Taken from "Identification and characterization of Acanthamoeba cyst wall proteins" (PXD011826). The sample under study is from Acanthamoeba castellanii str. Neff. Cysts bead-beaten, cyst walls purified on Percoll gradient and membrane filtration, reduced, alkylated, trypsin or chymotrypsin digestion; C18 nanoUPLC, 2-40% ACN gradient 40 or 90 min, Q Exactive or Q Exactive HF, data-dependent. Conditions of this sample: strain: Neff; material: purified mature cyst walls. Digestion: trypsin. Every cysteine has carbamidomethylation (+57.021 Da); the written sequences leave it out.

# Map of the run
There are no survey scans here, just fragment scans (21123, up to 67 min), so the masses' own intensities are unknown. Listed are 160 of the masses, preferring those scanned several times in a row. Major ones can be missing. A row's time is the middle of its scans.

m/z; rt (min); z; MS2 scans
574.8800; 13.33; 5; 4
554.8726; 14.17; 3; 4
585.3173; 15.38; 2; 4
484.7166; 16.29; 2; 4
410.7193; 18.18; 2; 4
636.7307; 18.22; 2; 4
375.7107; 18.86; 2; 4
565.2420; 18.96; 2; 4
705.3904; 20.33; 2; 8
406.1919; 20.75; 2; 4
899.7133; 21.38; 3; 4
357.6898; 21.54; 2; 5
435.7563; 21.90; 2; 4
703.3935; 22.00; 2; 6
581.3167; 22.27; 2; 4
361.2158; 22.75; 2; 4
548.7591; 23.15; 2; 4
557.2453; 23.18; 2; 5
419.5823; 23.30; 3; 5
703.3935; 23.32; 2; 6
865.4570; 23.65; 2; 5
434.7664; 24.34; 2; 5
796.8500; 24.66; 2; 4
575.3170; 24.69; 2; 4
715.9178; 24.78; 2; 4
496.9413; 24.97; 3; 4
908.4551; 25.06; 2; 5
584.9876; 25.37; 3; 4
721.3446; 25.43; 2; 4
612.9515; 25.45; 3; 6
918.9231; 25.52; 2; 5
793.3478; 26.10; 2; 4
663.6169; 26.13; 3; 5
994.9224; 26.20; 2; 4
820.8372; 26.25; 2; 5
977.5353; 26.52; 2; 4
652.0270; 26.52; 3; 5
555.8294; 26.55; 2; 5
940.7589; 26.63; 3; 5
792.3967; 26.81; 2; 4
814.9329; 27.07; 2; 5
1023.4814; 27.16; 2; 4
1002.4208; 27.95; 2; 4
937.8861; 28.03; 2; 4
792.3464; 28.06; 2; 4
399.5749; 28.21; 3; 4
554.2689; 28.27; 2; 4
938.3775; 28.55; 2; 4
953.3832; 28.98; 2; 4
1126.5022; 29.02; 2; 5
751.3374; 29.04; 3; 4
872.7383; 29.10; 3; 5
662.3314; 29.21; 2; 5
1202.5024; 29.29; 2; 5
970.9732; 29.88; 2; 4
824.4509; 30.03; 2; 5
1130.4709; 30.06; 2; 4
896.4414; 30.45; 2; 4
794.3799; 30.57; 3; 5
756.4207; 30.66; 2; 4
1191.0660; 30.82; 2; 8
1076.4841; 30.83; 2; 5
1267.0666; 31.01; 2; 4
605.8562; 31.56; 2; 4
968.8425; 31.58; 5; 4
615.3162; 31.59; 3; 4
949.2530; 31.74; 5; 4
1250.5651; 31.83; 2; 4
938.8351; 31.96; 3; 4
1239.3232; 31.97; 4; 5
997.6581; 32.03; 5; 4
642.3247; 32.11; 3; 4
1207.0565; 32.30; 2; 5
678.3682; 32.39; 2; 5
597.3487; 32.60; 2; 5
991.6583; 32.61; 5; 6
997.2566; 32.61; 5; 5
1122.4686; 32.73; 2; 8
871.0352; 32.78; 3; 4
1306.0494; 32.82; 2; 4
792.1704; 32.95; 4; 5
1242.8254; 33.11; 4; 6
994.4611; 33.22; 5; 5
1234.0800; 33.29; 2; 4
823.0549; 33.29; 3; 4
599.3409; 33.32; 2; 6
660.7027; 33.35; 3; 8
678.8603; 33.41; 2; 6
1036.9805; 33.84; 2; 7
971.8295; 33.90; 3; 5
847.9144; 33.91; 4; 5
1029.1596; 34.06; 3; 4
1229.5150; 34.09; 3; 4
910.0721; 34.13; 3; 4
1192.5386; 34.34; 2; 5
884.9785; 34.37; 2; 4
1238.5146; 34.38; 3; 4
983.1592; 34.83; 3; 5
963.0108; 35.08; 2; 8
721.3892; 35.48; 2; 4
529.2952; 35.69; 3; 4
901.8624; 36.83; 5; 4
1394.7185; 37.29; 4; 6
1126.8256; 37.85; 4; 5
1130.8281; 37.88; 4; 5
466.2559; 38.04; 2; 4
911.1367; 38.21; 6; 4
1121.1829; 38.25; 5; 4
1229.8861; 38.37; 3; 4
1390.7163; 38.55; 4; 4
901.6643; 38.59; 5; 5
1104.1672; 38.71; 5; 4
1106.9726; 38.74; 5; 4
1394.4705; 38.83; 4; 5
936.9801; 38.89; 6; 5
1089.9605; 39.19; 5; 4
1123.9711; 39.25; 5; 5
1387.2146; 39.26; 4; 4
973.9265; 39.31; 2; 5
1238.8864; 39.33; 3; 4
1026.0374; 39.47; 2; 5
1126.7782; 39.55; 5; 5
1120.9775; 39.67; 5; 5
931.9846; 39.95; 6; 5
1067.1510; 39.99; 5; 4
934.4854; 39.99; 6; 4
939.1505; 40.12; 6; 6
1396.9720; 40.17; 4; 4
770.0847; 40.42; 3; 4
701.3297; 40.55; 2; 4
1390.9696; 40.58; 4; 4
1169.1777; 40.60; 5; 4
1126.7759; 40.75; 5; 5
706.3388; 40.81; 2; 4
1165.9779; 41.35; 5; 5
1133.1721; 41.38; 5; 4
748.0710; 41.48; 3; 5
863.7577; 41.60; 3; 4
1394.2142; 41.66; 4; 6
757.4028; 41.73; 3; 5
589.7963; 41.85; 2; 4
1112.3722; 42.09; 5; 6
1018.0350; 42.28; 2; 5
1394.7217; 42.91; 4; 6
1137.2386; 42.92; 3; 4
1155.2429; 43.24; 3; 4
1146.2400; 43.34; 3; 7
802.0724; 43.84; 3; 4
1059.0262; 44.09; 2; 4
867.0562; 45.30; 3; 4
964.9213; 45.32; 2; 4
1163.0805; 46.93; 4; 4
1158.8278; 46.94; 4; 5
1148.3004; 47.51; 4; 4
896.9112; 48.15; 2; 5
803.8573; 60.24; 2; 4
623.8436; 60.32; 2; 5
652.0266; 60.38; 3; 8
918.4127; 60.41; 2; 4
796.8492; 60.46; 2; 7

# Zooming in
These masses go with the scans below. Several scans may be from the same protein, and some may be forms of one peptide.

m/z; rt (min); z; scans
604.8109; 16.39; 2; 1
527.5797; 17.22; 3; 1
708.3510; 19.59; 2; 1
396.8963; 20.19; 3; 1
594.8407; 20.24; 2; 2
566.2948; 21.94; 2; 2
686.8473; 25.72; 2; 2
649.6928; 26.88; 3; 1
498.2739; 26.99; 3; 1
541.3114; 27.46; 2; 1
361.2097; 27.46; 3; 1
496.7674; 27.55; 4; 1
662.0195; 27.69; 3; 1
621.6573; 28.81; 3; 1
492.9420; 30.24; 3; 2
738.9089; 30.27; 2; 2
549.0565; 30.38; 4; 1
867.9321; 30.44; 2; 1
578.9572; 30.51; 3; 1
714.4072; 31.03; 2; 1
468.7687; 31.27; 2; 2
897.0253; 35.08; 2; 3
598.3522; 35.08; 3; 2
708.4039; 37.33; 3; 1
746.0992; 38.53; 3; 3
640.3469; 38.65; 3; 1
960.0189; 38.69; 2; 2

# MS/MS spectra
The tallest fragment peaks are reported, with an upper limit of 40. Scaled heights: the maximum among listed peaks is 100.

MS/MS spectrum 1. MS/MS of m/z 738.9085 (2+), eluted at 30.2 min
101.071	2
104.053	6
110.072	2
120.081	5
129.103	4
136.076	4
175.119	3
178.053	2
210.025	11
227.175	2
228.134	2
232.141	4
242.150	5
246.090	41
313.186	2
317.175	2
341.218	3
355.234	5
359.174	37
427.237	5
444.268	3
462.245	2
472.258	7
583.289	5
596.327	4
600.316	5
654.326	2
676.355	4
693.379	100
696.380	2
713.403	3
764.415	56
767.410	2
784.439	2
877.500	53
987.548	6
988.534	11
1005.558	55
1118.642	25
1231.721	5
Suggested sequence: MNLLQLAPGGHLGR, 99%
From: Ribosomal protein L4/L1 family (ACA1_288360, L8HIT8)
Peak assignments: 101.071 immonium Q; 104.053 immonium M; 110.072 immonium H; 175.119 y1; 227.175 int LL; 228.134 int NL; 232.141 y2; 242.150 int LQ; 246.090 b2; 313.186 int QLA; 341.218 int NLL; 355.234 int LLQ; 359.174 b3; 462.245 int PGGHL; 472.258 b4; 583.289 b5-NH3; 596.327 y6; 600.316 b5; 676.355 y7-NH3; 693.379 y7; 696.380 b6-NH3; 713.403 b6; 764.415 y8; 767.410 b7-NH3; 784.439 b7; 877.500 y9; 988.534 y10-NH3; 1005.558 y10; 1118.642 y11; 1231.721 y12

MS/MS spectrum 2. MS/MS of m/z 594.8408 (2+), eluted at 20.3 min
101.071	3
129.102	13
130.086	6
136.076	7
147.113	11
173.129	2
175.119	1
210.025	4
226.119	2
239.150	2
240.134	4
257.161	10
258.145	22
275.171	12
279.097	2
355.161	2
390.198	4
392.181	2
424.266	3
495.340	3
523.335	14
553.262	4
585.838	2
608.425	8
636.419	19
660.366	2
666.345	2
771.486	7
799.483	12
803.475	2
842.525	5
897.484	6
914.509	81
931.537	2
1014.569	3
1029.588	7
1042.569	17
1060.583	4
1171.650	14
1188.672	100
Suggested sequence: RGPLVIYDQK, 99%
From: Ribosomal protein L4/L1 family (ACA1_288360, L8HIT8)
Peak assignments: 101.071 immonium Q; 129.102 y1-H2O; 130.086 y1-NH3; 136.076 immonium Y; 147.113 y1; 257.161 y2-H2O; 258.145 y2-NH3; 275.171 y2; 279.097 int YD; 390.198 y3; 392.181 int IYD; 424.266 b4; 495.340 a5; 523.335 b5; 553.262 y4; 585.838 precursor-H2O^2; 608.425 a6; 636.419 b6; 666.345 y5; 771.486 a7; 799.483 b7; 897.484 b8-NH3; 914.509 b8; 1014.569 y9-H2O; 1042.569 b9; 1188.672 precursor

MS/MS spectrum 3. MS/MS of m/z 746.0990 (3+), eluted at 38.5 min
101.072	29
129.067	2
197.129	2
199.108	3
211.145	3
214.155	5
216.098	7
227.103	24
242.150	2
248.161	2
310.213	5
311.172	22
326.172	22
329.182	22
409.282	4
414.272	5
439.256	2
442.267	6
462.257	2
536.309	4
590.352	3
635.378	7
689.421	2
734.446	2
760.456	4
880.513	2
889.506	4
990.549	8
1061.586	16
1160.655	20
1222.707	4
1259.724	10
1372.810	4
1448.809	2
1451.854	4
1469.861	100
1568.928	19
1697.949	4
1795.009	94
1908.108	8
Suggested sequence: ISQIPEVPLVVATEAVKDVTK, 99%
From: Ribosomal protein L4/L1 family (ACA1_288360, L8HIT8)
Peak assignments: 101.072 immonium Q; 197.129 int VP; 199.108 int PE-CO; 211.145 int IP; 214.155 int QI-CO; 216.098 int SQ; 227.103 int PE; 242.150 int QI; 248.161 y2; 310.213 int VPL; 311.172 b3-H2O; 326.172 int PEV; 329.182 b3; 409.282 int VPLV; 414.272 a4; 439.256 int IPEV; 442.267 b4; 462.257 y4; 536.309 int PEVPL; 590.352 y5; 635.378 int PEVPLV; 689.421 y6; 760.456 y7; 889.506 y8; 990.549 y9; 1061.586 y10; 1160.655 y11; 1259.724 y12; 1372.810 y13; 1451.854 y14-H2O; 1469.861 y14; 1568.928 y15; 1908.108 y18

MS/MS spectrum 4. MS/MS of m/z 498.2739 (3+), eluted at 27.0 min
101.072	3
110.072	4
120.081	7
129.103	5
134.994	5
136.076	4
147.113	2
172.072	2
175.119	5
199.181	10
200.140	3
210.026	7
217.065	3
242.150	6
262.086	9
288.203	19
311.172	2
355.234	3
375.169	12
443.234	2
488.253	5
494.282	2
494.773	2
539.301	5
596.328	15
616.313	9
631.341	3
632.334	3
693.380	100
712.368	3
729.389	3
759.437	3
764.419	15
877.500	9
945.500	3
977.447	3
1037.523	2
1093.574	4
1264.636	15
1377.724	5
Relative to scan 1, this peptide measures about 16.00 Da heavier. The peaks in common include that scan's y1, y6, y7, y8 and y9. Shifted by that mass: scan 1's b2 to 262.086, b3 to 375.169, b4 to 488.253, b5 to 616.313.
Suggested sequence: M(+15.99)NLLQLAPGGHLGR, 99%
From: Ribosomal protein L4/L1 family (ACA1_288360, L8HIT8)
Peak assignments: 101.072 immonium Q; 110.072 immonium H; 175.119 y1; 242.150 int LQ; 262.086 b2; 311.172 b3-CH4SO; 355.234 int LLQ; 375.169 b3; 488.253 b4; 494.773 y10-NH3^2; 539.301 y5; 596.328 y6; 616.313 b5; 631.341 b12^2; 693.380 y7; 712.368 b6-NH3; 764.419 y8; 877.500 y9

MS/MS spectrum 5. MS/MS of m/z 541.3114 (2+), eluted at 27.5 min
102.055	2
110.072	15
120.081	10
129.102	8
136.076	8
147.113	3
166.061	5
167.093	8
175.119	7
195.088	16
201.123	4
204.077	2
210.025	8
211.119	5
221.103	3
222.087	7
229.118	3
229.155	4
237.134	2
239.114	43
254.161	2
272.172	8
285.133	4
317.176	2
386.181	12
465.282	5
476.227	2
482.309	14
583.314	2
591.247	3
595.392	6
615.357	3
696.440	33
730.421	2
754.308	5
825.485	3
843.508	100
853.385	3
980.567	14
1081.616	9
Suggested sequence: THFTLPRPL, 99%
From: Ribosomal protein L4/L1 family (ACA1_288360, L8HIT8)
Peak assignments: 110.072 immonium H; 120.081 immonium F; 211.119 a2; 221.103 b2-H2O; 229.155 y2; 239.114 b2; 254.161 int PR; 285.133 int HF; 386.181 b3; 465.282 y4-NH3; 482.309 y4; 595.392 y5; 696.440 y6; 843.508 y7; 980.567 y8; 1081.616 precursor

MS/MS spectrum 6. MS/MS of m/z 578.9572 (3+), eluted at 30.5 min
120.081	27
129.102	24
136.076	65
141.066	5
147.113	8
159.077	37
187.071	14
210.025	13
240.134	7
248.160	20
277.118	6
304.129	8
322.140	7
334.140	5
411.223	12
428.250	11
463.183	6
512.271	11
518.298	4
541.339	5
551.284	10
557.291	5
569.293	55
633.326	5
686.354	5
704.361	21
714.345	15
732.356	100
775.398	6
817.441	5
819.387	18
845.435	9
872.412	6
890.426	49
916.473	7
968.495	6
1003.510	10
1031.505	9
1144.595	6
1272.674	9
Suggested sequence: DAFEKLDAIYGTYTK, 99%
From: Ribosomal protein L4/L1 family (ACA1_288360, L8HIT8)
Peak assignments: 120.081 immonium F; 129.102 y1-H2O; 136.076 immonium Y; 147.113 y1; 159.077 a2; 187.071 b2; 248.160 y2; 277.118 int FE; 304.129 int YGT-H2O; 322.140 int YGT; 334.140 b3; 411.223 y3; 428.250 int KLDA; 463.183 b4; 512.271 y4; 518.298 int FEKL; 551.284 y5-H2O; 569.293 y5; 686.354 b6-H2O; 704.361 b6; 714.345 y6-H2O; 732.356 y6; 819.387 b7; 845.435 y7; 872.412 b8-H2O; 890.426 b8; 916.473 y8; 1003.510 b9; 1031.505 y9; 1144.595 y10; 1272.674 y11

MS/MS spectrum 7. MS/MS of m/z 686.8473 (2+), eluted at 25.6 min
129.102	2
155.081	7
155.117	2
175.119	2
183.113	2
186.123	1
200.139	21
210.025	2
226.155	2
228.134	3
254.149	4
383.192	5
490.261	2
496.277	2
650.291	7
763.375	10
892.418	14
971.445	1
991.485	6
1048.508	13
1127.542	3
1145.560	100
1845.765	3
Suggested sequence: NIPGVELCSVER, 99%
From: Ribosomal protein L4/L1 family (ACA1_288360, L8HIT8)
Peak assignments: 155.081 int PG; 175.119 y1; 200.139 a2; 228.134 b2; 254.149 int PGV; 383.192 int PGVE; 490.261 y4; 496.277 int PGVEL; 650.291 y5; 763.375 y6; 892.418 y7; 991.485 y8; 1048.508 y9; 1127.542 y10-H2O; 1145.560 y10

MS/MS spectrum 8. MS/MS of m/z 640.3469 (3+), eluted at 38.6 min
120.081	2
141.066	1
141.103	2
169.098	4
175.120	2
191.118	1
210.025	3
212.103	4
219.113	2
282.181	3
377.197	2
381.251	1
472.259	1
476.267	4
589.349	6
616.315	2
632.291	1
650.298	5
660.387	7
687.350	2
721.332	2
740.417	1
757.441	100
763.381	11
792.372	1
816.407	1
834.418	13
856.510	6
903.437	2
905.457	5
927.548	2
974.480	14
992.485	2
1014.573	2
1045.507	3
Suggested sequence: FALCSALAASAVPALVMAR, 99%
From: Ribosomal protein L4/L1 family (ACA1_288360, L8HIT8)
Peak assignments: 120.081 immonium F; 141.103 int PA-CO; 169.098 int PA; 175.120 y1; 191.118 a2; 219.113 b2; 282.181 int PAL; 377.197 y3; 381.251 int VPAL; 476.267 y4; 589.349 y5; 632.291 b6-H2O; 650.298 b6; 660.387 y6; 740.417 y7-NH3; 757.441 y7; 763.381 b7; 816.407 b8-H2O; 834.418 b8; 856.510 y8; 905.457 b9; 927.548 y9; 974.480 b10-H2O; 992.485 b10; 1014.573 y10; 1045.507 b11-H2O

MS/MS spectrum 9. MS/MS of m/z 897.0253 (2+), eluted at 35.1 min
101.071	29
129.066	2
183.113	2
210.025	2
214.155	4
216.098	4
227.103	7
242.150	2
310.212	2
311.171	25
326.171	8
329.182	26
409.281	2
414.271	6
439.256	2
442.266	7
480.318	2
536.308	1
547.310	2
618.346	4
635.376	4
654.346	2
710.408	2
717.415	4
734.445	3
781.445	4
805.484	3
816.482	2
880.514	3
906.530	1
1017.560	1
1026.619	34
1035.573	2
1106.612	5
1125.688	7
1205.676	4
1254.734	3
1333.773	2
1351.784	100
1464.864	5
Relative to scan 3, this peptide measures about 443.24 Da lighter. Recurring here: scan 3's b3 and b4. Moved by the same mass: scan 3's y9 to 547.310 (y5 here), y10 to 618.346 (y6 here), y11 to 717.415 (y7 here), y12 to 816.482 (y8 here), y14 to 1026.619 (y10 here).
Suggested sequence: ISQIPEVPLVVATEAVK, 99%
From: Ribosomal protein L4/L1 family (ACA1_288360, L8HIT8)
Peak assignments: 101.071 immonium Q; 183.113 b2-H2O; 214.155 int QI-CO; 216.098 int SQ; 227.103 int PE; 242.150 int QI; 310.212 int VPL; 311.171 b3-H2O; 326.171 int PEV; 329.182 b3; 409.281 int VPLV; 414.271 a4; 439.256 int IPEV; 442.266 b4; 480.318 int PLVVA; 536.308 int PEVPL; 547.310 y5; 618.346 y6; 635.376 int PEVPLV; 717.415 y7; 816.482 y8; 1026.619 y10; 1125.688 y11; 1254.734 y12; 1333.773 y13-H2O; 1351.784 y13; 1464.864 y14

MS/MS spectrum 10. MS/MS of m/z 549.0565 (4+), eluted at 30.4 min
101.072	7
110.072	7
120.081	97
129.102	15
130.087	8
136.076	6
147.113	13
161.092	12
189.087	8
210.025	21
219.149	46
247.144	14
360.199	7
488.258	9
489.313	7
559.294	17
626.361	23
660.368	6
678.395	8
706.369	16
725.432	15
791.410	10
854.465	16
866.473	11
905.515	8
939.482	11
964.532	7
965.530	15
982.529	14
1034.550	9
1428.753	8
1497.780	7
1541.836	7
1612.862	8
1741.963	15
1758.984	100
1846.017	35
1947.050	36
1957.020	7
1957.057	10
Suggested sequence: VFTSPIRPDVVQEVHSALAK, 90%
From: Ribosomal protein L4/L1 family (ACA1_288360, L8HIT8)
Peak assignments: 101.072 immonium Q; 110.072 immonium H; 120.081 immonium F; 129.102 y1-H2O; 130.087 y1-NH3; 147.113 y1; 161.092 int TS-CO; 189.087 int TS; 219.149 a2; 247.144 b2; 626.361 y6; 678.395 int PIRPDV; 725.432 y7; 854.465 y8; 965.530 y18-NH3^2; 982.529 y9; 1741.963 y16-NH3; 1758.984 y16; 1846.017 y17; 1947.050 y18

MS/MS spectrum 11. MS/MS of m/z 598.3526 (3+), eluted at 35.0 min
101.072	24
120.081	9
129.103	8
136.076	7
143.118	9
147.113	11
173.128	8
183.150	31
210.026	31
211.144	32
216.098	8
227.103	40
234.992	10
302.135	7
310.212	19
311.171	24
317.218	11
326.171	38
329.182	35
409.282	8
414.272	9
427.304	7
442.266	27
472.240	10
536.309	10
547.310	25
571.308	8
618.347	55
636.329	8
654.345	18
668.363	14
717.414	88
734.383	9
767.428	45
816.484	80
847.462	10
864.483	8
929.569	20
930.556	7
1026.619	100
The same neutral mass as scan 9, in a different charge state and at about the same time. Shared peaks include that scan's b3, b4, y5, y6, y7, y8 and y10.
Suggested sequence: ISQIPEVPLVVATEAVK, 99%
From: Ribosomal protein L4/L1 family (ACA1_288360, L8HIT8)
Peak assignments: 101.072 immonium Q; 129.103 y1-H2O; 147.113 y1; 173.128 a2; 183.150 int IP-CO; 211.144 int IP; 216.098 int SQ; 227.103 int PE; 302.135 int ATE; 310.212 int VPL; 311.171 b3-H2O; 317.218 y3; 326.171 int PEV; 329.182 b3; 409.282 int VPLV; 414.272 a4; 442.266 b4; 536.309 int PEVPL; 547.310 y5; 618.347 y6; 668.363 b6; 717.414 y7; 767.428 b7; 816.484 y8; 847.462 b8-NH3; 864.483 b8; 929.569 y9; 1026.619 y10

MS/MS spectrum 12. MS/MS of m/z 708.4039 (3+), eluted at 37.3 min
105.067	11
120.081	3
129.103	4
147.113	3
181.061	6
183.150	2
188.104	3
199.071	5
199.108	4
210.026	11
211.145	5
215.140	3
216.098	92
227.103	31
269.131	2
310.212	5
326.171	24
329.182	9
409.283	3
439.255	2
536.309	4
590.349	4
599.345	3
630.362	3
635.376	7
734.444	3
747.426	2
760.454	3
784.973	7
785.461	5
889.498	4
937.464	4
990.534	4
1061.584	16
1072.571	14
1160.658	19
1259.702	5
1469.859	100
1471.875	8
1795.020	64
Compared with scan 3, this peptide measures about 113.09 Da lighter. Shared peaks include that scan's y5, y7, y8, y9, y10, y11, y12 and y14. Shifted by that mass: scan 3's b3 to 216.098 (b2 here), b4 to 329.182 (b3 here), y18 to 1795.020 (y17 here).
Suggested sequence: SQIPEVPLVVATEAVKDVTK, 99%
From: Ribosomal protein L4/L1 family (ACA1_288360, L8HIT8)
Peak assignments: 129.103 y1-H2O; 147.113 y1; 183.150 int IP-CO; 188.104 a2; 199.071 b2-NH3; 199.108 int PE-CO; 211.145 int IP; 216.098 b2; 227.103 int PE; 310.212 int VPL; 326.171 int PEV; 329.182 b3; 409.283 int VPLV; 439.255 int IPEV; 536.309 int PEVPL; 590.349 y5; 630.362 y12^2; 635.376 int PEVPLV; 760.454 y7; 784.973 y15^2; 889.498 y8; 990.534 y9; 1061.584 y10; 1160.658 y11; 1259.702 y12; 1469.859 y14; 1795.020 y17

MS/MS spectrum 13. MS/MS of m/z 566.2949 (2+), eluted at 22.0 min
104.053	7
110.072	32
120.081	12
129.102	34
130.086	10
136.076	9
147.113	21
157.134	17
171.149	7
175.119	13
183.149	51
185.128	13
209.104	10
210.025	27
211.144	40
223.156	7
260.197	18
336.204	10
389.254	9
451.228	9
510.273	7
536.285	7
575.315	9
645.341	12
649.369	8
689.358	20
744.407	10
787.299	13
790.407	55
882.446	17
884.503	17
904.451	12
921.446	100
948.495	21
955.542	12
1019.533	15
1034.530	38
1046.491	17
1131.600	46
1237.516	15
Suggested sequence: PLMTNADLTR, 99%
From: Ribosomal protein L4/L1 family (ACA1_288360, L8HIT8)
Peak assignments: 104.053 immonium M; 175.119 y1; 183.149 a2; 211.144 b2; 389.254 y3; 575.315 y5; 689.358 y6; 790.407 y7; 921.446 y8; 1034.530 y9

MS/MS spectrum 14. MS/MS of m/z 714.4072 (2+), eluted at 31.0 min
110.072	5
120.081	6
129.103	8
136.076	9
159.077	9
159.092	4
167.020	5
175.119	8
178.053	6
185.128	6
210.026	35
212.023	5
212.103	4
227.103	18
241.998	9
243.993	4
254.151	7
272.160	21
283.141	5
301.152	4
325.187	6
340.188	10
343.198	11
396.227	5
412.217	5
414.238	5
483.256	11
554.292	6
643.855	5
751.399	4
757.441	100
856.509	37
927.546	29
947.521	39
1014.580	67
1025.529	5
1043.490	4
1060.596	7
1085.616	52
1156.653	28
Compared with scan 8, this peptide measures about 491.22 Da lighter. Shared peaks include that scan's y1, y7, y8, y9 and y10. Moved by the same mass: that scan's b6 to 159.077 (b2 here), b7 to 272.160 (b3 here), b8 to 343.198 (b4 here), b9 to 414.238 (b5 here).
Suggested sequence: SALAASAVPALVMAR, 99%
From: Ribosomal protein L4/L1 family (ACA1_288360, L8HIT8)
Peak assignments: 159.077 b2; 175.119 y1; 185.128 int AL; 254.151 b3-H2O; 272.160 b3; 301.152 int AASA; 325.187 b4-H2O; 343.198 b4; 396.227 b5-H2O; 414.238 b5; 483.256 b6-H2O; 554.292 b7-H2O; 757.441 y7; 856.509 y8; 927.546 y9; 1014.580 y10; 1085.616 y11; 1156.653 y12

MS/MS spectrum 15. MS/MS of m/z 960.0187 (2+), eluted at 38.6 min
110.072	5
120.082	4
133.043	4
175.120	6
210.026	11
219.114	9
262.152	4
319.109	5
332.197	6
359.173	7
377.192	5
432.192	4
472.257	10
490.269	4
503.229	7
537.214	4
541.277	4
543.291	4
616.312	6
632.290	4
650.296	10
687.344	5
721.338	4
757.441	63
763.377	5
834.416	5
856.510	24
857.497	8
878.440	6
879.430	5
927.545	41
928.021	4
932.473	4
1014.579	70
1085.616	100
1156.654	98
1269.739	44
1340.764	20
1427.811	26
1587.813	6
Same neutral mass as scan 8, at another charge and at about the same time. Recurring here: that scan's b7, b8, y1, y3, y7, y8, y9 and y10.
Suggested sequence: FALCSALAASAVPALVMAR, 99%
From: Ribosomal protein L4/L1 family (ACA1_288360, L8HIT8)
Peak assignments: 120.082 immonium F; 133.043 immonium C(cam); 175.120 y1; 219.114 b2; 319.109 int CSA; 332.197 b3; 377.192 y3; 432.192 int ALCS; 632.290 b6-H2O; 650.296 b6; 757.441 y7; 763.377 b7; 834.416 b8; 856.510 y8; 927.545 y9; 1014.579 y10; 1085.616 y11; 1156.654 y12; 1269.739 y13; 1340.764 y14; 1427.811 y15

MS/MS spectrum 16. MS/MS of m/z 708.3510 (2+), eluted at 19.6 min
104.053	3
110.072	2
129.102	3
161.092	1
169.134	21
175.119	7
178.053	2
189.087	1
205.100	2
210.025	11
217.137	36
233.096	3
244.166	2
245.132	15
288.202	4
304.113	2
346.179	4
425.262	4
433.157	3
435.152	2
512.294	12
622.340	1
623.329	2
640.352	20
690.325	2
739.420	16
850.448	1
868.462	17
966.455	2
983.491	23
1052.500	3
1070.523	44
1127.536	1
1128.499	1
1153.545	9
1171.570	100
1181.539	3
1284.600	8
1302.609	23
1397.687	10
Suggested sequence: IMTSDEVQSHLR, 99%
From: Ribosomal protein L4/L1 family (ACA1_288360, L8HIT8)
Peak assignments: 104.053 immonium M; 110.072 immonium H; 161.092 int TS-CO; 175.119 y1; 189.087 int TS; 205.100 int MT-CO; 217.137 a2; 233.096 int MT; 245.132 b2; 288.202 y2; 304.113 int TSD; 346.179 b3; 425.262 y3; 433.157 int TSDE; 435.152 int MTSD; 512.294 y4; 622.340 y5-H2O; 623.329 y5-NH3; 640.352 y5; 739.420 y6; 850.448 y7-H2O; 868.462 y7; 966.455 y8-NH3; 983.491 y8; 1070.523 y9; 1128.499 b10; 1171.570 y10; 1284.600 y11-H2O; 1302.609 y11

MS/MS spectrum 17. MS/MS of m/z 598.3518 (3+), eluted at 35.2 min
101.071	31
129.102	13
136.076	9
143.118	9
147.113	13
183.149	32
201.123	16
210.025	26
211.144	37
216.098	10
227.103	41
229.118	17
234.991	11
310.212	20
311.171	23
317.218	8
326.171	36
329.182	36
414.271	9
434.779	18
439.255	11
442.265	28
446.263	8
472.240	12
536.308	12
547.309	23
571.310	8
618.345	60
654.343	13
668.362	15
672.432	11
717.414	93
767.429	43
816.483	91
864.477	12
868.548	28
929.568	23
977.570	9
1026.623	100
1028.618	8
Same precursor as scan 11 and at about the same time. Recurring here: scan 11's y1, y3, y5, y6, y7, y8, y9 and y10.
Suggested sequence: ISQIPEVPLVVATEAVK, 99%
From: Ribosomal protein L4/L1 family (ACA1_288360, L8HIT8)
Peak assignments: 101.071 immonium Q; 129.102 y1-H2O; 147.113 y1; 183.149 int IP-CO; 201.123 b2; 211.144 int IP; 216.098 int SQ; 227.103 int PE; 229.118 int EV; 310.212 int VPL; 311.171 b3-H2O; 317.218 y3; 326.171 int PEV; 329.182 b3; 414.271 a4; 439.255 int IPEV; 442.265 b4; 446.263 y4; 536.308 int PEVPL; 547.309 y5; 618.345 y6; 668.362 b6; 717.414 y7; 767.429 b7; 816.483 y8; 864.477 b8; 929.568 y9; 977.570 b9; 1026.623 y10

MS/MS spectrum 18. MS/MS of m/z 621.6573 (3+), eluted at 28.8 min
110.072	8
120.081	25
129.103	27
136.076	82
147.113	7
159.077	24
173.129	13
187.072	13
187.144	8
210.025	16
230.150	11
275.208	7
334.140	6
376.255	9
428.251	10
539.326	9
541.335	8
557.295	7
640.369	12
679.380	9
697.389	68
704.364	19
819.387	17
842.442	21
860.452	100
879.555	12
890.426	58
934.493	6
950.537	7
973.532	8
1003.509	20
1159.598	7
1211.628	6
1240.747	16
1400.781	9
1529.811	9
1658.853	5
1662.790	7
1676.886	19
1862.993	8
Against scan 6, this peptide measures about 128.10 Da heavier. Shared peaks include scan 6's b2, b3, b6, b7, b8, b9 and y1. Moved by the same mass: scan 6's y2 to 376.255 (y3 here), y4 to 640.369 (y5 here), y5 to 697.389 (y6 here), y6 to 860.452 (y7 here), y7 to 973.532 (y8 here).
Suggested sequence: DAFEKLDAIYGTYTKK, 99%
From: Ribosomal protein L4/L1 family (ACA1_288360, L8HIT8)
Peak assignments: 120.081 immonium F; 129.103 y1-H2O; 136.076 immonium Y; 147.113 y1; 159.077 a2; 187.072 b2; 230.150 int TK; 275.208 y2; 334.140 b3; 376.255 y3; 428.251 int KLDA; 640.369 y5; 679.380 y6-H2O; 697.389 y6; 704.364 b6; 819.387 b7; 842.442 y7-H2O; 860.452 y7; 890.426 b8; 973.532 y8; 1003.509 b9; 1159.598 y10; 1400.781 y12; 1529.811 y13; 1676.886 y14

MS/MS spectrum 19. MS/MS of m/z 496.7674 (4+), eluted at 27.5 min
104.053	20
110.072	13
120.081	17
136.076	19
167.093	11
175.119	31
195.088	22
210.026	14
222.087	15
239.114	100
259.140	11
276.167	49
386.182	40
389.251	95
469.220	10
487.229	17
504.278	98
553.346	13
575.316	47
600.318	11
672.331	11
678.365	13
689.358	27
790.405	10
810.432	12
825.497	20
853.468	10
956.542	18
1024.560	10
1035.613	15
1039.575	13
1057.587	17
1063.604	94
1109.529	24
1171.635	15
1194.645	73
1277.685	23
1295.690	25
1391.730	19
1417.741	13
Against scan 13, this peptide measures about 852.47 Da heavier. The peaks in common include that scan's y1, y3, y5, y6 and y7. Moved by the same mass: that scan's b2 to 1063.604 (b9 here).
Suggested sequence: THFTLPRPLMTNADLTR, 99%
From: Ribosomal protein L4/L1 family (ACA1_288360, L8HIT8)
Peak assignments: 104.053 immonium M; 110.072 immonium H; 120.081 immonium F; 175.119 y1; 239.114 b2; 259.140 y2-NH3; 276.167 y2; 386.182 b3; 389.251 y3; 469.220 b4-H2O; 487.229 b4; 504.278 y4; 575.316 y5; 600.318 b5; 672.331 y6-NH3; 689.358 y6; 790.405 y7; 853.468 b7; 1035.613 a9; 1063.604 b9; 1194.645 b10; 1277.685 b11-H2O; 1295.690 b11; 1391.730 b12-H2O

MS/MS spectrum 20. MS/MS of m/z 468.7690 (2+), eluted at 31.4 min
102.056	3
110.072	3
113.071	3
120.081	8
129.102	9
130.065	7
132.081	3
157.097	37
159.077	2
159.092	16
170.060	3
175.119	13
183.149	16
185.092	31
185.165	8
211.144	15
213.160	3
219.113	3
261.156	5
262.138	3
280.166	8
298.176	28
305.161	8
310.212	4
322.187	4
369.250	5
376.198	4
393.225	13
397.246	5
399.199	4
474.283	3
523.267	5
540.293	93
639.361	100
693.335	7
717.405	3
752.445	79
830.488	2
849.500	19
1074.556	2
Suggested sequence: SPLVFAFR, 99%
From: Ribosomal protein L4/L1 family (ACA1_288360, L8HIT8)
Peak assignments: 120.081 immonium F; 157.097 a2; 175.119 y1; 183.149 int PL-CO; 185.092 b2; 185.165 int LV-CO; 211.144 int PL; 213.160 int LV; 219.113 int FA; 262.138 y4-NH3^2; 280.166 b3-H2O; 298.176 b3; 305.161 y2-NH3; 310.212 int PLV; 322.187 y2; 369.250 a4; 376.198 y3-NH3; 393.225 y3; 397.246 b4; 523.267 y4-NH3; 540.293 y4; 639.361 y5; 752.445 y6; 849.500 y7

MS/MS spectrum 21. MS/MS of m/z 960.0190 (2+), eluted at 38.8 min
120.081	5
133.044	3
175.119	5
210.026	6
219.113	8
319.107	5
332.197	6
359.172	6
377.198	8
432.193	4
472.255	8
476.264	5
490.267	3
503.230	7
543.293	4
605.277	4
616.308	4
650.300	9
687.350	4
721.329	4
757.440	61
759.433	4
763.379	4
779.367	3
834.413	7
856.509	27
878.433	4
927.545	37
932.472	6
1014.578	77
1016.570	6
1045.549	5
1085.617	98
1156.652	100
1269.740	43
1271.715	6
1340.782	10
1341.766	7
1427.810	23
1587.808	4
The same precursor as scan 15 and at about the same time. The peaks in common include that scan's y8, y9, y10, y11, y12, y13, y14 and y15.
Suggested sequence: FALCSALAASAVPALVMAR, 99%
From: Ribosomal protein L4/L1 family (ACA1_288360, L8HIT8)
Peak assignments: 120.081 immonium F; 133.044 immonium C(cam); 175.119 y1; 219.113 b2; 319.107 int CSA; 332.197 b3; 377.198 y3; 432.193 int ALCS; 476.264 y4; 650.300 b6; 757.440 y7; 763.379 b7; 834.413 b8; 856.509 y8; 927.545 y9; 1014.578 y10; 1085.617 y11; 1156.652 y12; 1269.740 y13; 1340.782 y14; 1427.810 y15

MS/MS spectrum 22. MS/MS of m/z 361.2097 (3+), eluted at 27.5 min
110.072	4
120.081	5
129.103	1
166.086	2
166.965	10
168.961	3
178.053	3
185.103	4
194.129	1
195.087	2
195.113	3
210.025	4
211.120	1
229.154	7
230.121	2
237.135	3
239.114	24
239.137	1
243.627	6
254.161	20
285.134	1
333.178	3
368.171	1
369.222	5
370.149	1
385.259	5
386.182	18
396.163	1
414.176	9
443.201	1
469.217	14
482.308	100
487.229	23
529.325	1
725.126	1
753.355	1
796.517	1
Same neutral mass as scan 5, in a different charge state and at about the same time. Recurring here: scan 5's b2, b3, y2 and y4.
Suggested sequence: THFTLPRPL, 99%
From: Ribosomal protein L4/L1 family (ACA1_288360, L8HIT8)
Peak assignments: 110.072 immonium H; 120.081 immonium F; 211.120 a2; 229.154 y2; 239.114 b2; 254.161 int PR; 285.134 int HF; 368.171 b3-H2O; 385.259 y3; 386.182 b3; 469.217 b4-H2O; 482.308 y4; 487.229 b4

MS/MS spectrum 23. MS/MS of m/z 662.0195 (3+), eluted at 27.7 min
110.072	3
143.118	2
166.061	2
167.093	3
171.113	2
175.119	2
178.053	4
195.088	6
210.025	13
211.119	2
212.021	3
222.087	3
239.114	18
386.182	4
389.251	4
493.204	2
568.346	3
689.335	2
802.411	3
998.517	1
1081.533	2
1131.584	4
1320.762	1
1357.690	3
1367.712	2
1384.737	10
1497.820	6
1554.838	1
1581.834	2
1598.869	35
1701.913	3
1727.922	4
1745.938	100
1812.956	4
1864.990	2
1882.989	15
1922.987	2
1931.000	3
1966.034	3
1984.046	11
The same neutral mass as scan 19, in a different charge state and at about the same time. Shared peaks include that scan's b2, b3, y1 and y3.
Suggested sequence: THFTLPRPLMTNADLTR, 99%
From: Ribosomal protein L4/L1 family (ACA1_288360, L8HIT8)
Peak assignments: 110.072 immonium H; 175.119 y1; 211.119 a2; 239.114 b2; 386.182 b3; 389.251 y3; 1131.584 y10; 1367.712 y12-NH3; 1384.737 y12; 1497.820 y13; 1581.834 y14-NH3; 1598.869 y14; 1727.922 y15-H2O; 1745.938 y15; 1864.990 y16-H2O; 1882.989 y16; 1984.046 precursor

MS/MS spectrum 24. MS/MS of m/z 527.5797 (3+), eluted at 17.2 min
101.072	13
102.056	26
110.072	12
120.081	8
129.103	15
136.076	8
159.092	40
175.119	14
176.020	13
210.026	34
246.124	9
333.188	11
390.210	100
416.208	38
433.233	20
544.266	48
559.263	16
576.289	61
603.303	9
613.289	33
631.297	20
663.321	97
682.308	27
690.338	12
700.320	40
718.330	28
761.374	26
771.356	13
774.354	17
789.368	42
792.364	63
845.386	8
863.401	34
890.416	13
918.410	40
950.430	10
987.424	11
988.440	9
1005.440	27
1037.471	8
Suggested sequence: RAGMQSSAESWGTGR, 99%
From: Ribosomal protein L4/L1 family (ACA1_288360, L8HIT8)
Peak assignments: 101.072 immonium Q; 102.056 immonium E; 159.092 immonium W; 175.119 y1; 333.188 y3; 390.210 y4; 416.208 b4; 544.266 b5; 559.263 y5-NH3; 576.289 y5; 603.303 a6; 613.289 b6-H2O; 631.297 b6; 663.321 y6; 690.338 a7; 700.320 b7-H2O; 718.330 b7; 761.374 a8; 771.356 b8-H2O; 774.354 y7-H2O; 789.368 b8; 792.364 y7; 845.386 y8-H2O; 863.401 y8; 890.416 a9; 918.410 b9; 950.430 y9; 987.424 b10-H2O; 1005.440 b10; 1037.471 y10

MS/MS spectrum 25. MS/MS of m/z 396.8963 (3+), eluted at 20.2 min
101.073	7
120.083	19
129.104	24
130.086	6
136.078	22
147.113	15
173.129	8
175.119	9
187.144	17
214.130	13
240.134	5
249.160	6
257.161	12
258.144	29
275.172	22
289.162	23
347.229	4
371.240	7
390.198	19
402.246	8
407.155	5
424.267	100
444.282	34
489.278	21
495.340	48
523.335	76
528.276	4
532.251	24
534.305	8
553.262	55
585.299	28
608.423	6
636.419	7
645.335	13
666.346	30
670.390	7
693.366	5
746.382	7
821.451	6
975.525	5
Same neutral mass as scan 2, in a different charge state and at about the same time. The peaks in common include that scan's b4, b5, b6, y1, y2, y3, y4 and y5.
Suggested sequence: RGPLVIYDQK, 99%
From: Ribosomal protein L4/L1 family (ACA1_288360, L8HIT8)
Peak assignments: 130.086 y1-NH3; 136.078 immonium Y; 147.113 y1; 214.130 b2; 257.161 y2-H2O; 258.144 y2-NH3; 275.172 y2; 390.198 y3; 407.155 int YDQ; 424.267 b4; 495.340 a5; 523.335 b5; 553.262 y4; 608.423 a6; 636.419 b6; 666.346 y5
Looks chimeric with: TIRYPDPSIK, charge 3, m/z 397.22; its peaks: 347.229 y3; 371.240 b3; 444.282 y4; 534.305 b4; 746.382 b6; 975.525 y8

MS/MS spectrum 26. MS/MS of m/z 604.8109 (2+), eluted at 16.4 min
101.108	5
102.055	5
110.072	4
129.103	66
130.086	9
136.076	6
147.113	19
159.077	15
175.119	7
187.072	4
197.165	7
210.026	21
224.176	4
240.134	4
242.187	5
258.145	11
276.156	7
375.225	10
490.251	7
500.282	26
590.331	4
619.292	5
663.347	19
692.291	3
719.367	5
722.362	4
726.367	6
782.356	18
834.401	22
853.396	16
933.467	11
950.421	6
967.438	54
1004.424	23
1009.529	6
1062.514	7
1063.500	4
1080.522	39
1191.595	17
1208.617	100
Suggested sequence: KLNAYEDVEK, 99%
From: Ribosomal protein L4/L1 family (ACA1_288360, L8HIT8)
Peak assignments: 101.108 a1; 102.055 immonium E; 129.103 y1-H2O; 130.086 y1-NH3; 136.076 immonium Y; 147.113 y1; 224.176 b2-H2O; 242.187 b2; 258.145 y2-H2O; 276.156 y2; 375.225 y3; 490.251 y4; 590.331 b5; 619.292 y5; 719.367 b6; 782.356 y6; 834.401 b7; 853.396 y7; 933.467 b8; 950.421 y8-NH3; 967.438 y8; 1062.514 b9; 1063.500 y9-NH3; 1080.522 y9; 1208.617 precursor

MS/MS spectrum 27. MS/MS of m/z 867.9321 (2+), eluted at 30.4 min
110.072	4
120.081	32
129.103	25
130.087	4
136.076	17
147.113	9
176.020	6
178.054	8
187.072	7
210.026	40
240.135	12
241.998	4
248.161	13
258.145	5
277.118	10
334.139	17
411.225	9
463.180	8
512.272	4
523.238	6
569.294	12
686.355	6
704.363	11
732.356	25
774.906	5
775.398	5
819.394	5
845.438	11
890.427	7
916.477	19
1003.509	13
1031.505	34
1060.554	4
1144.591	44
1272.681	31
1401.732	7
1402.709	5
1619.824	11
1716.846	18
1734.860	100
Same neutral mass as scan 6, at another charge and at about the same time. Recurring here: scan 6's y4, y5, y6, y7, y8, y9, y10 and y11.
Suggested sequence: DAFEKLDAIYGTYTK, 99%
From: Ribosomal protein L4/L1 family (ACA1_288360, L8HIT8)
Peak assignments: 120.081 immonium F; 129.103 y1-H2O; 130.087 y1-NH3; 136.076 immonium Y; 147.113 y1; 187.072 b2; 240.135 int EK-H2O; 248.161 y2; 258.145 int EK; 277.118 int FE; 334.139 b3; 411.225 y3; 463.180 b4; 512.272 y4; 569.294 y5; 686.355 b6-H2O; 704.363 b6; 732.356 y6; 774.906 y13^2; 819.394 b7; 845.438 y7; 890.427 b8; 916.477 y8; 1003.509 b9; 1031.505 y9; 1144.591 y10; 1272.681 y11; 1401.732 y12; 1619.824 y14; 1734.860 precursor

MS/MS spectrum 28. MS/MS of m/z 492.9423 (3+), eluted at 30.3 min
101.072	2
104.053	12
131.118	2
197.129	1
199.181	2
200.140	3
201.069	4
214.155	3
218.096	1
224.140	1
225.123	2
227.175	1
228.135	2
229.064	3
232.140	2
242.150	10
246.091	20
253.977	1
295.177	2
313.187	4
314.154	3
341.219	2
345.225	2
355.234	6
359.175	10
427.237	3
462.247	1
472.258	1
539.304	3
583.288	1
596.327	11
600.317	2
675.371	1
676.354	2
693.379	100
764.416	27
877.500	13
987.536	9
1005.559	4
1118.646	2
Same neutral mass as scan 1, in a different charge state and at about the same time. Recurring here: scan 1's b5, y2, y6, y7, y8, y9, y10 and y11.
Suggested sequence: MNLLQLAPGGHLGR, 99%
From: Ribosomal protein L4/L1 family (ACA1_288360, L8HIT8)
Peak assignments: 101.072 immonium Q; 104.053 immonium M; 199.181 int LL-CO; 200.140 int NL-CO; 214.155 int LQ-CO; 218.096 a2; 227.175 int LL; 228.135 int NL; 229.064 b2-NH3; 232.140 y2; 242.150 int LQ; 246.091 b2; 313.187 int QLA; 341.219 int NLL; 345.225 y3; 355.234 int LLQ; 359.175 b3; 462.247 int PGGHL; 472.258 b4; 539.304 y5; 583.288 b5-NH3; 596.327 y6; 600.317 b5; 676.354 y7-NH3; 693.379 y7; 764.416 y8; 877.500 y9; 1005.559 y10; 1118.646 y11

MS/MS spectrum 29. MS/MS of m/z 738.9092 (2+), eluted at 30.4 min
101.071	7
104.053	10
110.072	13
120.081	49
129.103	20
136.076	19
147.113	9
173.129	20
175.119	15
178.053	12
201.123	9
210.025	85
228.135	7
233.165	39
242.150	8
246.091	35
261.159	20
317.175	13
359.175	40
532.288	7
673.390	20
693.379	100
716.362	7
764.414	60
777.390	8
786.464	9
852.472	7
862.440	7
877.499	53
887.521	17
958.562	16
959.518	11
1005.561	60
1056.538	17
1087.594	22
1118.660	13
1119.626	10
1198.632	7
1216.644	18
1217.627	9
Same neutral mass as scan 28, at another charge and at about the same time. Shared peaks include scan 28's b2, b3, y7, y8, y9 and y10.
Suggested sequence: MNLLQLAPGGHLGR, 99%
From: Ribosomal protein L4/L1 family (ACA1_288360, L8HIT8)
Peak assignments: 101.071 immonium Q; 104.053 immonium M; 110.072 immonium H; 175.119 y1; 228.135 int NL; 242.150 int LQ; 246.091 b2; 359.175 b3; 673.390 y13^2; 693.379 y7; 764.414 y8; 877.499 y9; 1005.561 y10

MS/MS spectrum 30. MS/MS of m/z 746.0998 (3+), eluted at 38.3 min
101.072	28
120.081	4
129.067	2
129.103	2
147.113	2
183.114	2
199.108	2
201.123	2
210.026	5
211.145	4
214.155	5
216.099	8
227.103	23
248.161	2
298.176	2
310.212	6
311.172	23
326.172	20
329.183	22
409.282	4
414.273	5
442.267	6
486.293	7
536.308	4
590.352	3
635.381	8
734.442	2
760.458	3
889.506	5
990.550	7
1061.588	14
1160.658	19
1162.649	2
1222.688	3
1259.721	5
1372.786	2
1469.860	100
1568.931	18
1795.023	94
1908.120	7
Same precursor as scan 3 and at about the same time. Shared peaks include that scan's y8, y9, y10, y11, y12, y14, y15 and y18.
Suggested sequence: ISQIPEVPLVVATEAVKDVTK, 99%
From: Ribosomal protein L4/L1 family (ACA1_288360, L8HIT8)
Peak assignments: 101.072 immonium Q; 129.103 y1-H2O; 147.113 y1; 183.114 b2-H2O; 199.108 int PE-CO; 201.123 b2; 211.145 int IP; 216.099 int SQ; 227.103 int PE; 248.161 y2; 310.212 int VPL; 311.172 b3-H2O; 326.172 int PEV; 329.183 b3; 409.282 int VPLV; 414.273 a4; 442.267 b4; 536.308 int PEVPL; 590.352 y5; 635.381 int PEVPLV; 760.458 y7; 889.506 y8; 990.550 y9; 1061.588 y10; 1160.658 y11; 1259.721 y12; 1469.860 y14; 1568.931 y15; 1795.023 y17; 1908.120 y18

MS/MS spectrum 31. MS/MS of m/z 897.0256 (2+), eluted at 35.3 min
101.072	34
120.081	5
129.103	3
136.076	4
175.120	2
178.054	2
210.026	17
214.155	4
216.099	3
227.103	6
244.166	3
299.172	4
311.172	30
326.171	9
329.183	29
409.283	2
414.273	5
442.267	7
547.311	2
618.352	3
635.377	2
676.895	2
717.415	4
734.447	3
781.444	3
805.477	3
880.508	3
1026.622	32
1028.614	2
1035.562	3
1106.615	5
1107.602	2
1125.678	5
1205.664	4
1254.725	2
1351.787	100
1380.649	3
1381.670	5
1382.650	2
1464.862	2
The same precursor as scan 9 and at about the same time. Shared peaks include scan 9's y5, y6, y7, y10, y11, y12, y13 and y14.
Suggested sequence: ISQIPEVPLVVATEAVK, 99%
From: Ribosomal protein L4/L1 family (ACA1_288360, L8HIT8)
Peak assignments: 101.072 immonium Q; 129.103 y1-H2O; 216.099 int SQ; 227.103 int PE; 311.172 b3-H2O; 326.171 int PEV; 329.183 b3; 409.283 int VPLV; 414.273 a4; 442.267 b4; 547.311 y5; 618.352 y6; 635.377 int PEVPLV; 717.415 y7; 1026.622 y10; 1125.678 y11; 1254.725 y12; 1351.787 y13; 1464.862 y14

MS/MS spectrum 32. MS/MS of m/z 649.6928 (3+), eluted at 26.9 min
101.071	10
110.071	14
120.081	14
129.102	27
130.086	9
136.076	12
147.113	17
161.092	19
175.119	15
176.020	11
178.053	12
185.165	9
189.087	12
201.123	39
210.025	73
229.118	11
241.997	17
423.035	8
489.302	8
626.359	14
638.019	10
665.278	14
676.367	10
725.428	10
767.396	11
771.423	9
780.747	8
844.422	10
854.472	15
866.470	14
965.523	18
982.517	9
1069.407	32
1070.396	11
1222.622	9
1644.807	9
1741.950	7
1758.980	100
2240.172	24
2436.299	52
Relative to scan 10, the neutral mass is about 246.14 Da lighter. Shared peaks include that scan's y1, y6, y7, y8, y9 and y16.
Suggested sequence: TSPIRPDVVQEVHSALAK, 99%
From: Ribosomal protein L4/L1 family (ACA1_288360, L8HIT8)
Peak assignments: 101.071 immonium Q; 110.071 immonium H; 129.102 y1-H2O; 130.086 y1-NH3; 147.113 y1; 161.092 a2; 189.087 b2; 201.123 y2-NH3; 229.118 int EV; 489.302 y5; 626.359 y6; 725.428 y7; 767.396 b7; 854.472 y8; 866.470 b8; 965.523 b9; 982.517 y9; 1222.622 b11; 1741.950 y16-NH3; 1758.980 y16

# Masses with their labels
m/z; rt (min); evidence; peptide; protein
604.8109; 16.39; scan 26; KLNAYEDVEK; Ribosomal protein L4/L1 family (L8HIT8)
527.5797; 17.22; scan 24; RAGMQSSAESWGTGR; Ribosomal protein L4/L1 family (L8HIT8)
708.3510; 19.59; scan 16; IMTSDEVQSHLR; Ribosomal protein L4/L1 family (L8HIT8)
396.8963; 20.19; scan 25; RGPLVIYDQK; Ribosomal protein L4/L1 family (L8HIT8)
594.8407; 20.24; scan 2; RGPLVIYDQK; Ribosomal protein L4/L1 family (L8HIT8)
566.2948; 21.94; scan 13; PLMTNADLTR; Ribosomal protein L4/L1 family (L8HIT8)
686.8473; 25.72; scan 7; NIPGVELCSVER; Ribosomal protein L4/L1 family (L8HIT8)
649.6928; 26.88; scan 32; TSPIRPDVVQEVHSALAK; Ribosomal protein L4/L1 family (L8HIT8)
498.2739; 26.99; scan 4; M(+15.99)NLLQLAPGGHLGR; Ribosomal protein L4/L1 family (L8HIT8)
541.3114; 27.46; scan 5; THFTLPRPL; Ribosomal protein L4/L1 family (L8HIT8)
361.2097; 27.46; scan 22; THFTLPRPL; Ribosomal protein L4/L1 family (L8HIT8)
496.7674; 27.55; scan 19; THFTLPRPLMTNADLTR; Ribosomal protein L4/L1 family (L8HIT8)
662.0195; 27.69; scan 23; THFTLPRPLMTNADLTR; Ribosomal protein L4/L1 family (L8HIT8)
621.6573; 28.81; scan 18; DAFEKLDAIYGTYTKK; Ribosomal protein L4/L1 family (L8HIT8)
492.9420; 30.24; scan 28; MNLLQLAPGGHLGR; Ribosomal protein L4/L1 family (L8HIT8)
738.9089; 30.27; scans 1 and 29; MNLLQLAPGGHLGR; Ribosomal protein L4/L1 family (L8HIT8)
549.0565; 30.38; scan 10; VFTSPIRPDVVQEVHSALAK; Ribosomal protein L4/L1 family (L8HIT8)
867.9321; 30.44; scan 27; DAFEKLDAIYGTYTK; Ribosomal protein L4/L1 family (L8HIT8)
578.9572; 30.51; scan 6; DAFEKLDAIYGTYTK; Ribosomal protein L4/L1 family (L8HIT8)
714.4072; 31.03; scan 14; SALAASAVPALVMAR; Ribosomal protein L4/L1 family (L8HIT8)
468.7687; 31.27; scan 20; SPLVFAFR; Ribosomal protein L4/L1 family (L8HIT8)
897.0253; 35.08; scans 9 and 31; ISQIPEVPLVVATEAVK; Ribosomal protein L4/L1 family (L8HIT8)
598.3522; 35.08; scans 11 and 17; ISQIPEVPLVVATEAVK; Ribosomal protein L4/L1 family (L8HIT8)
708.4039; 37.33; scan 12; SQIPEVPLVVATEAVKDVTK; Ribosomal protein L4/L1 family (L8HIT8)
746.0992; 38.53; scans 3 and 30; ISQIPEVPLVVATEAVKDVTK; Ribosomal protein L4/L1 family (L8HIT8)
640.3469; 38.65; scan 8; FALCSALAASAVPALVMAR; Ribosomal protein L4/L1 family (L8HIT8)
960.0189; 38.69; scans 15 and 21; FALCSALAASAVPALVMAR; Ribosomal protein L4/L1 family (L8HIT8)

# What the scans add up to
- Scans 1, 2, 3, 4, 5, 6, 7, 8, 9, 10, 11, 12, 13, 14, 15, 16, 17, 18, 19, 20, 21, 22, 23, 24, 25, 26, 27, 28, 29, 30, 31 and 32: 19 peptides of Ribosomal protein L4/L1 family (ACA1_288360, L8HIT8). These scans cover residues 16-35, 46-60, 106-124, 128-148, 158-167, 190-233, 240-255 and 260-288 of its 386 residues.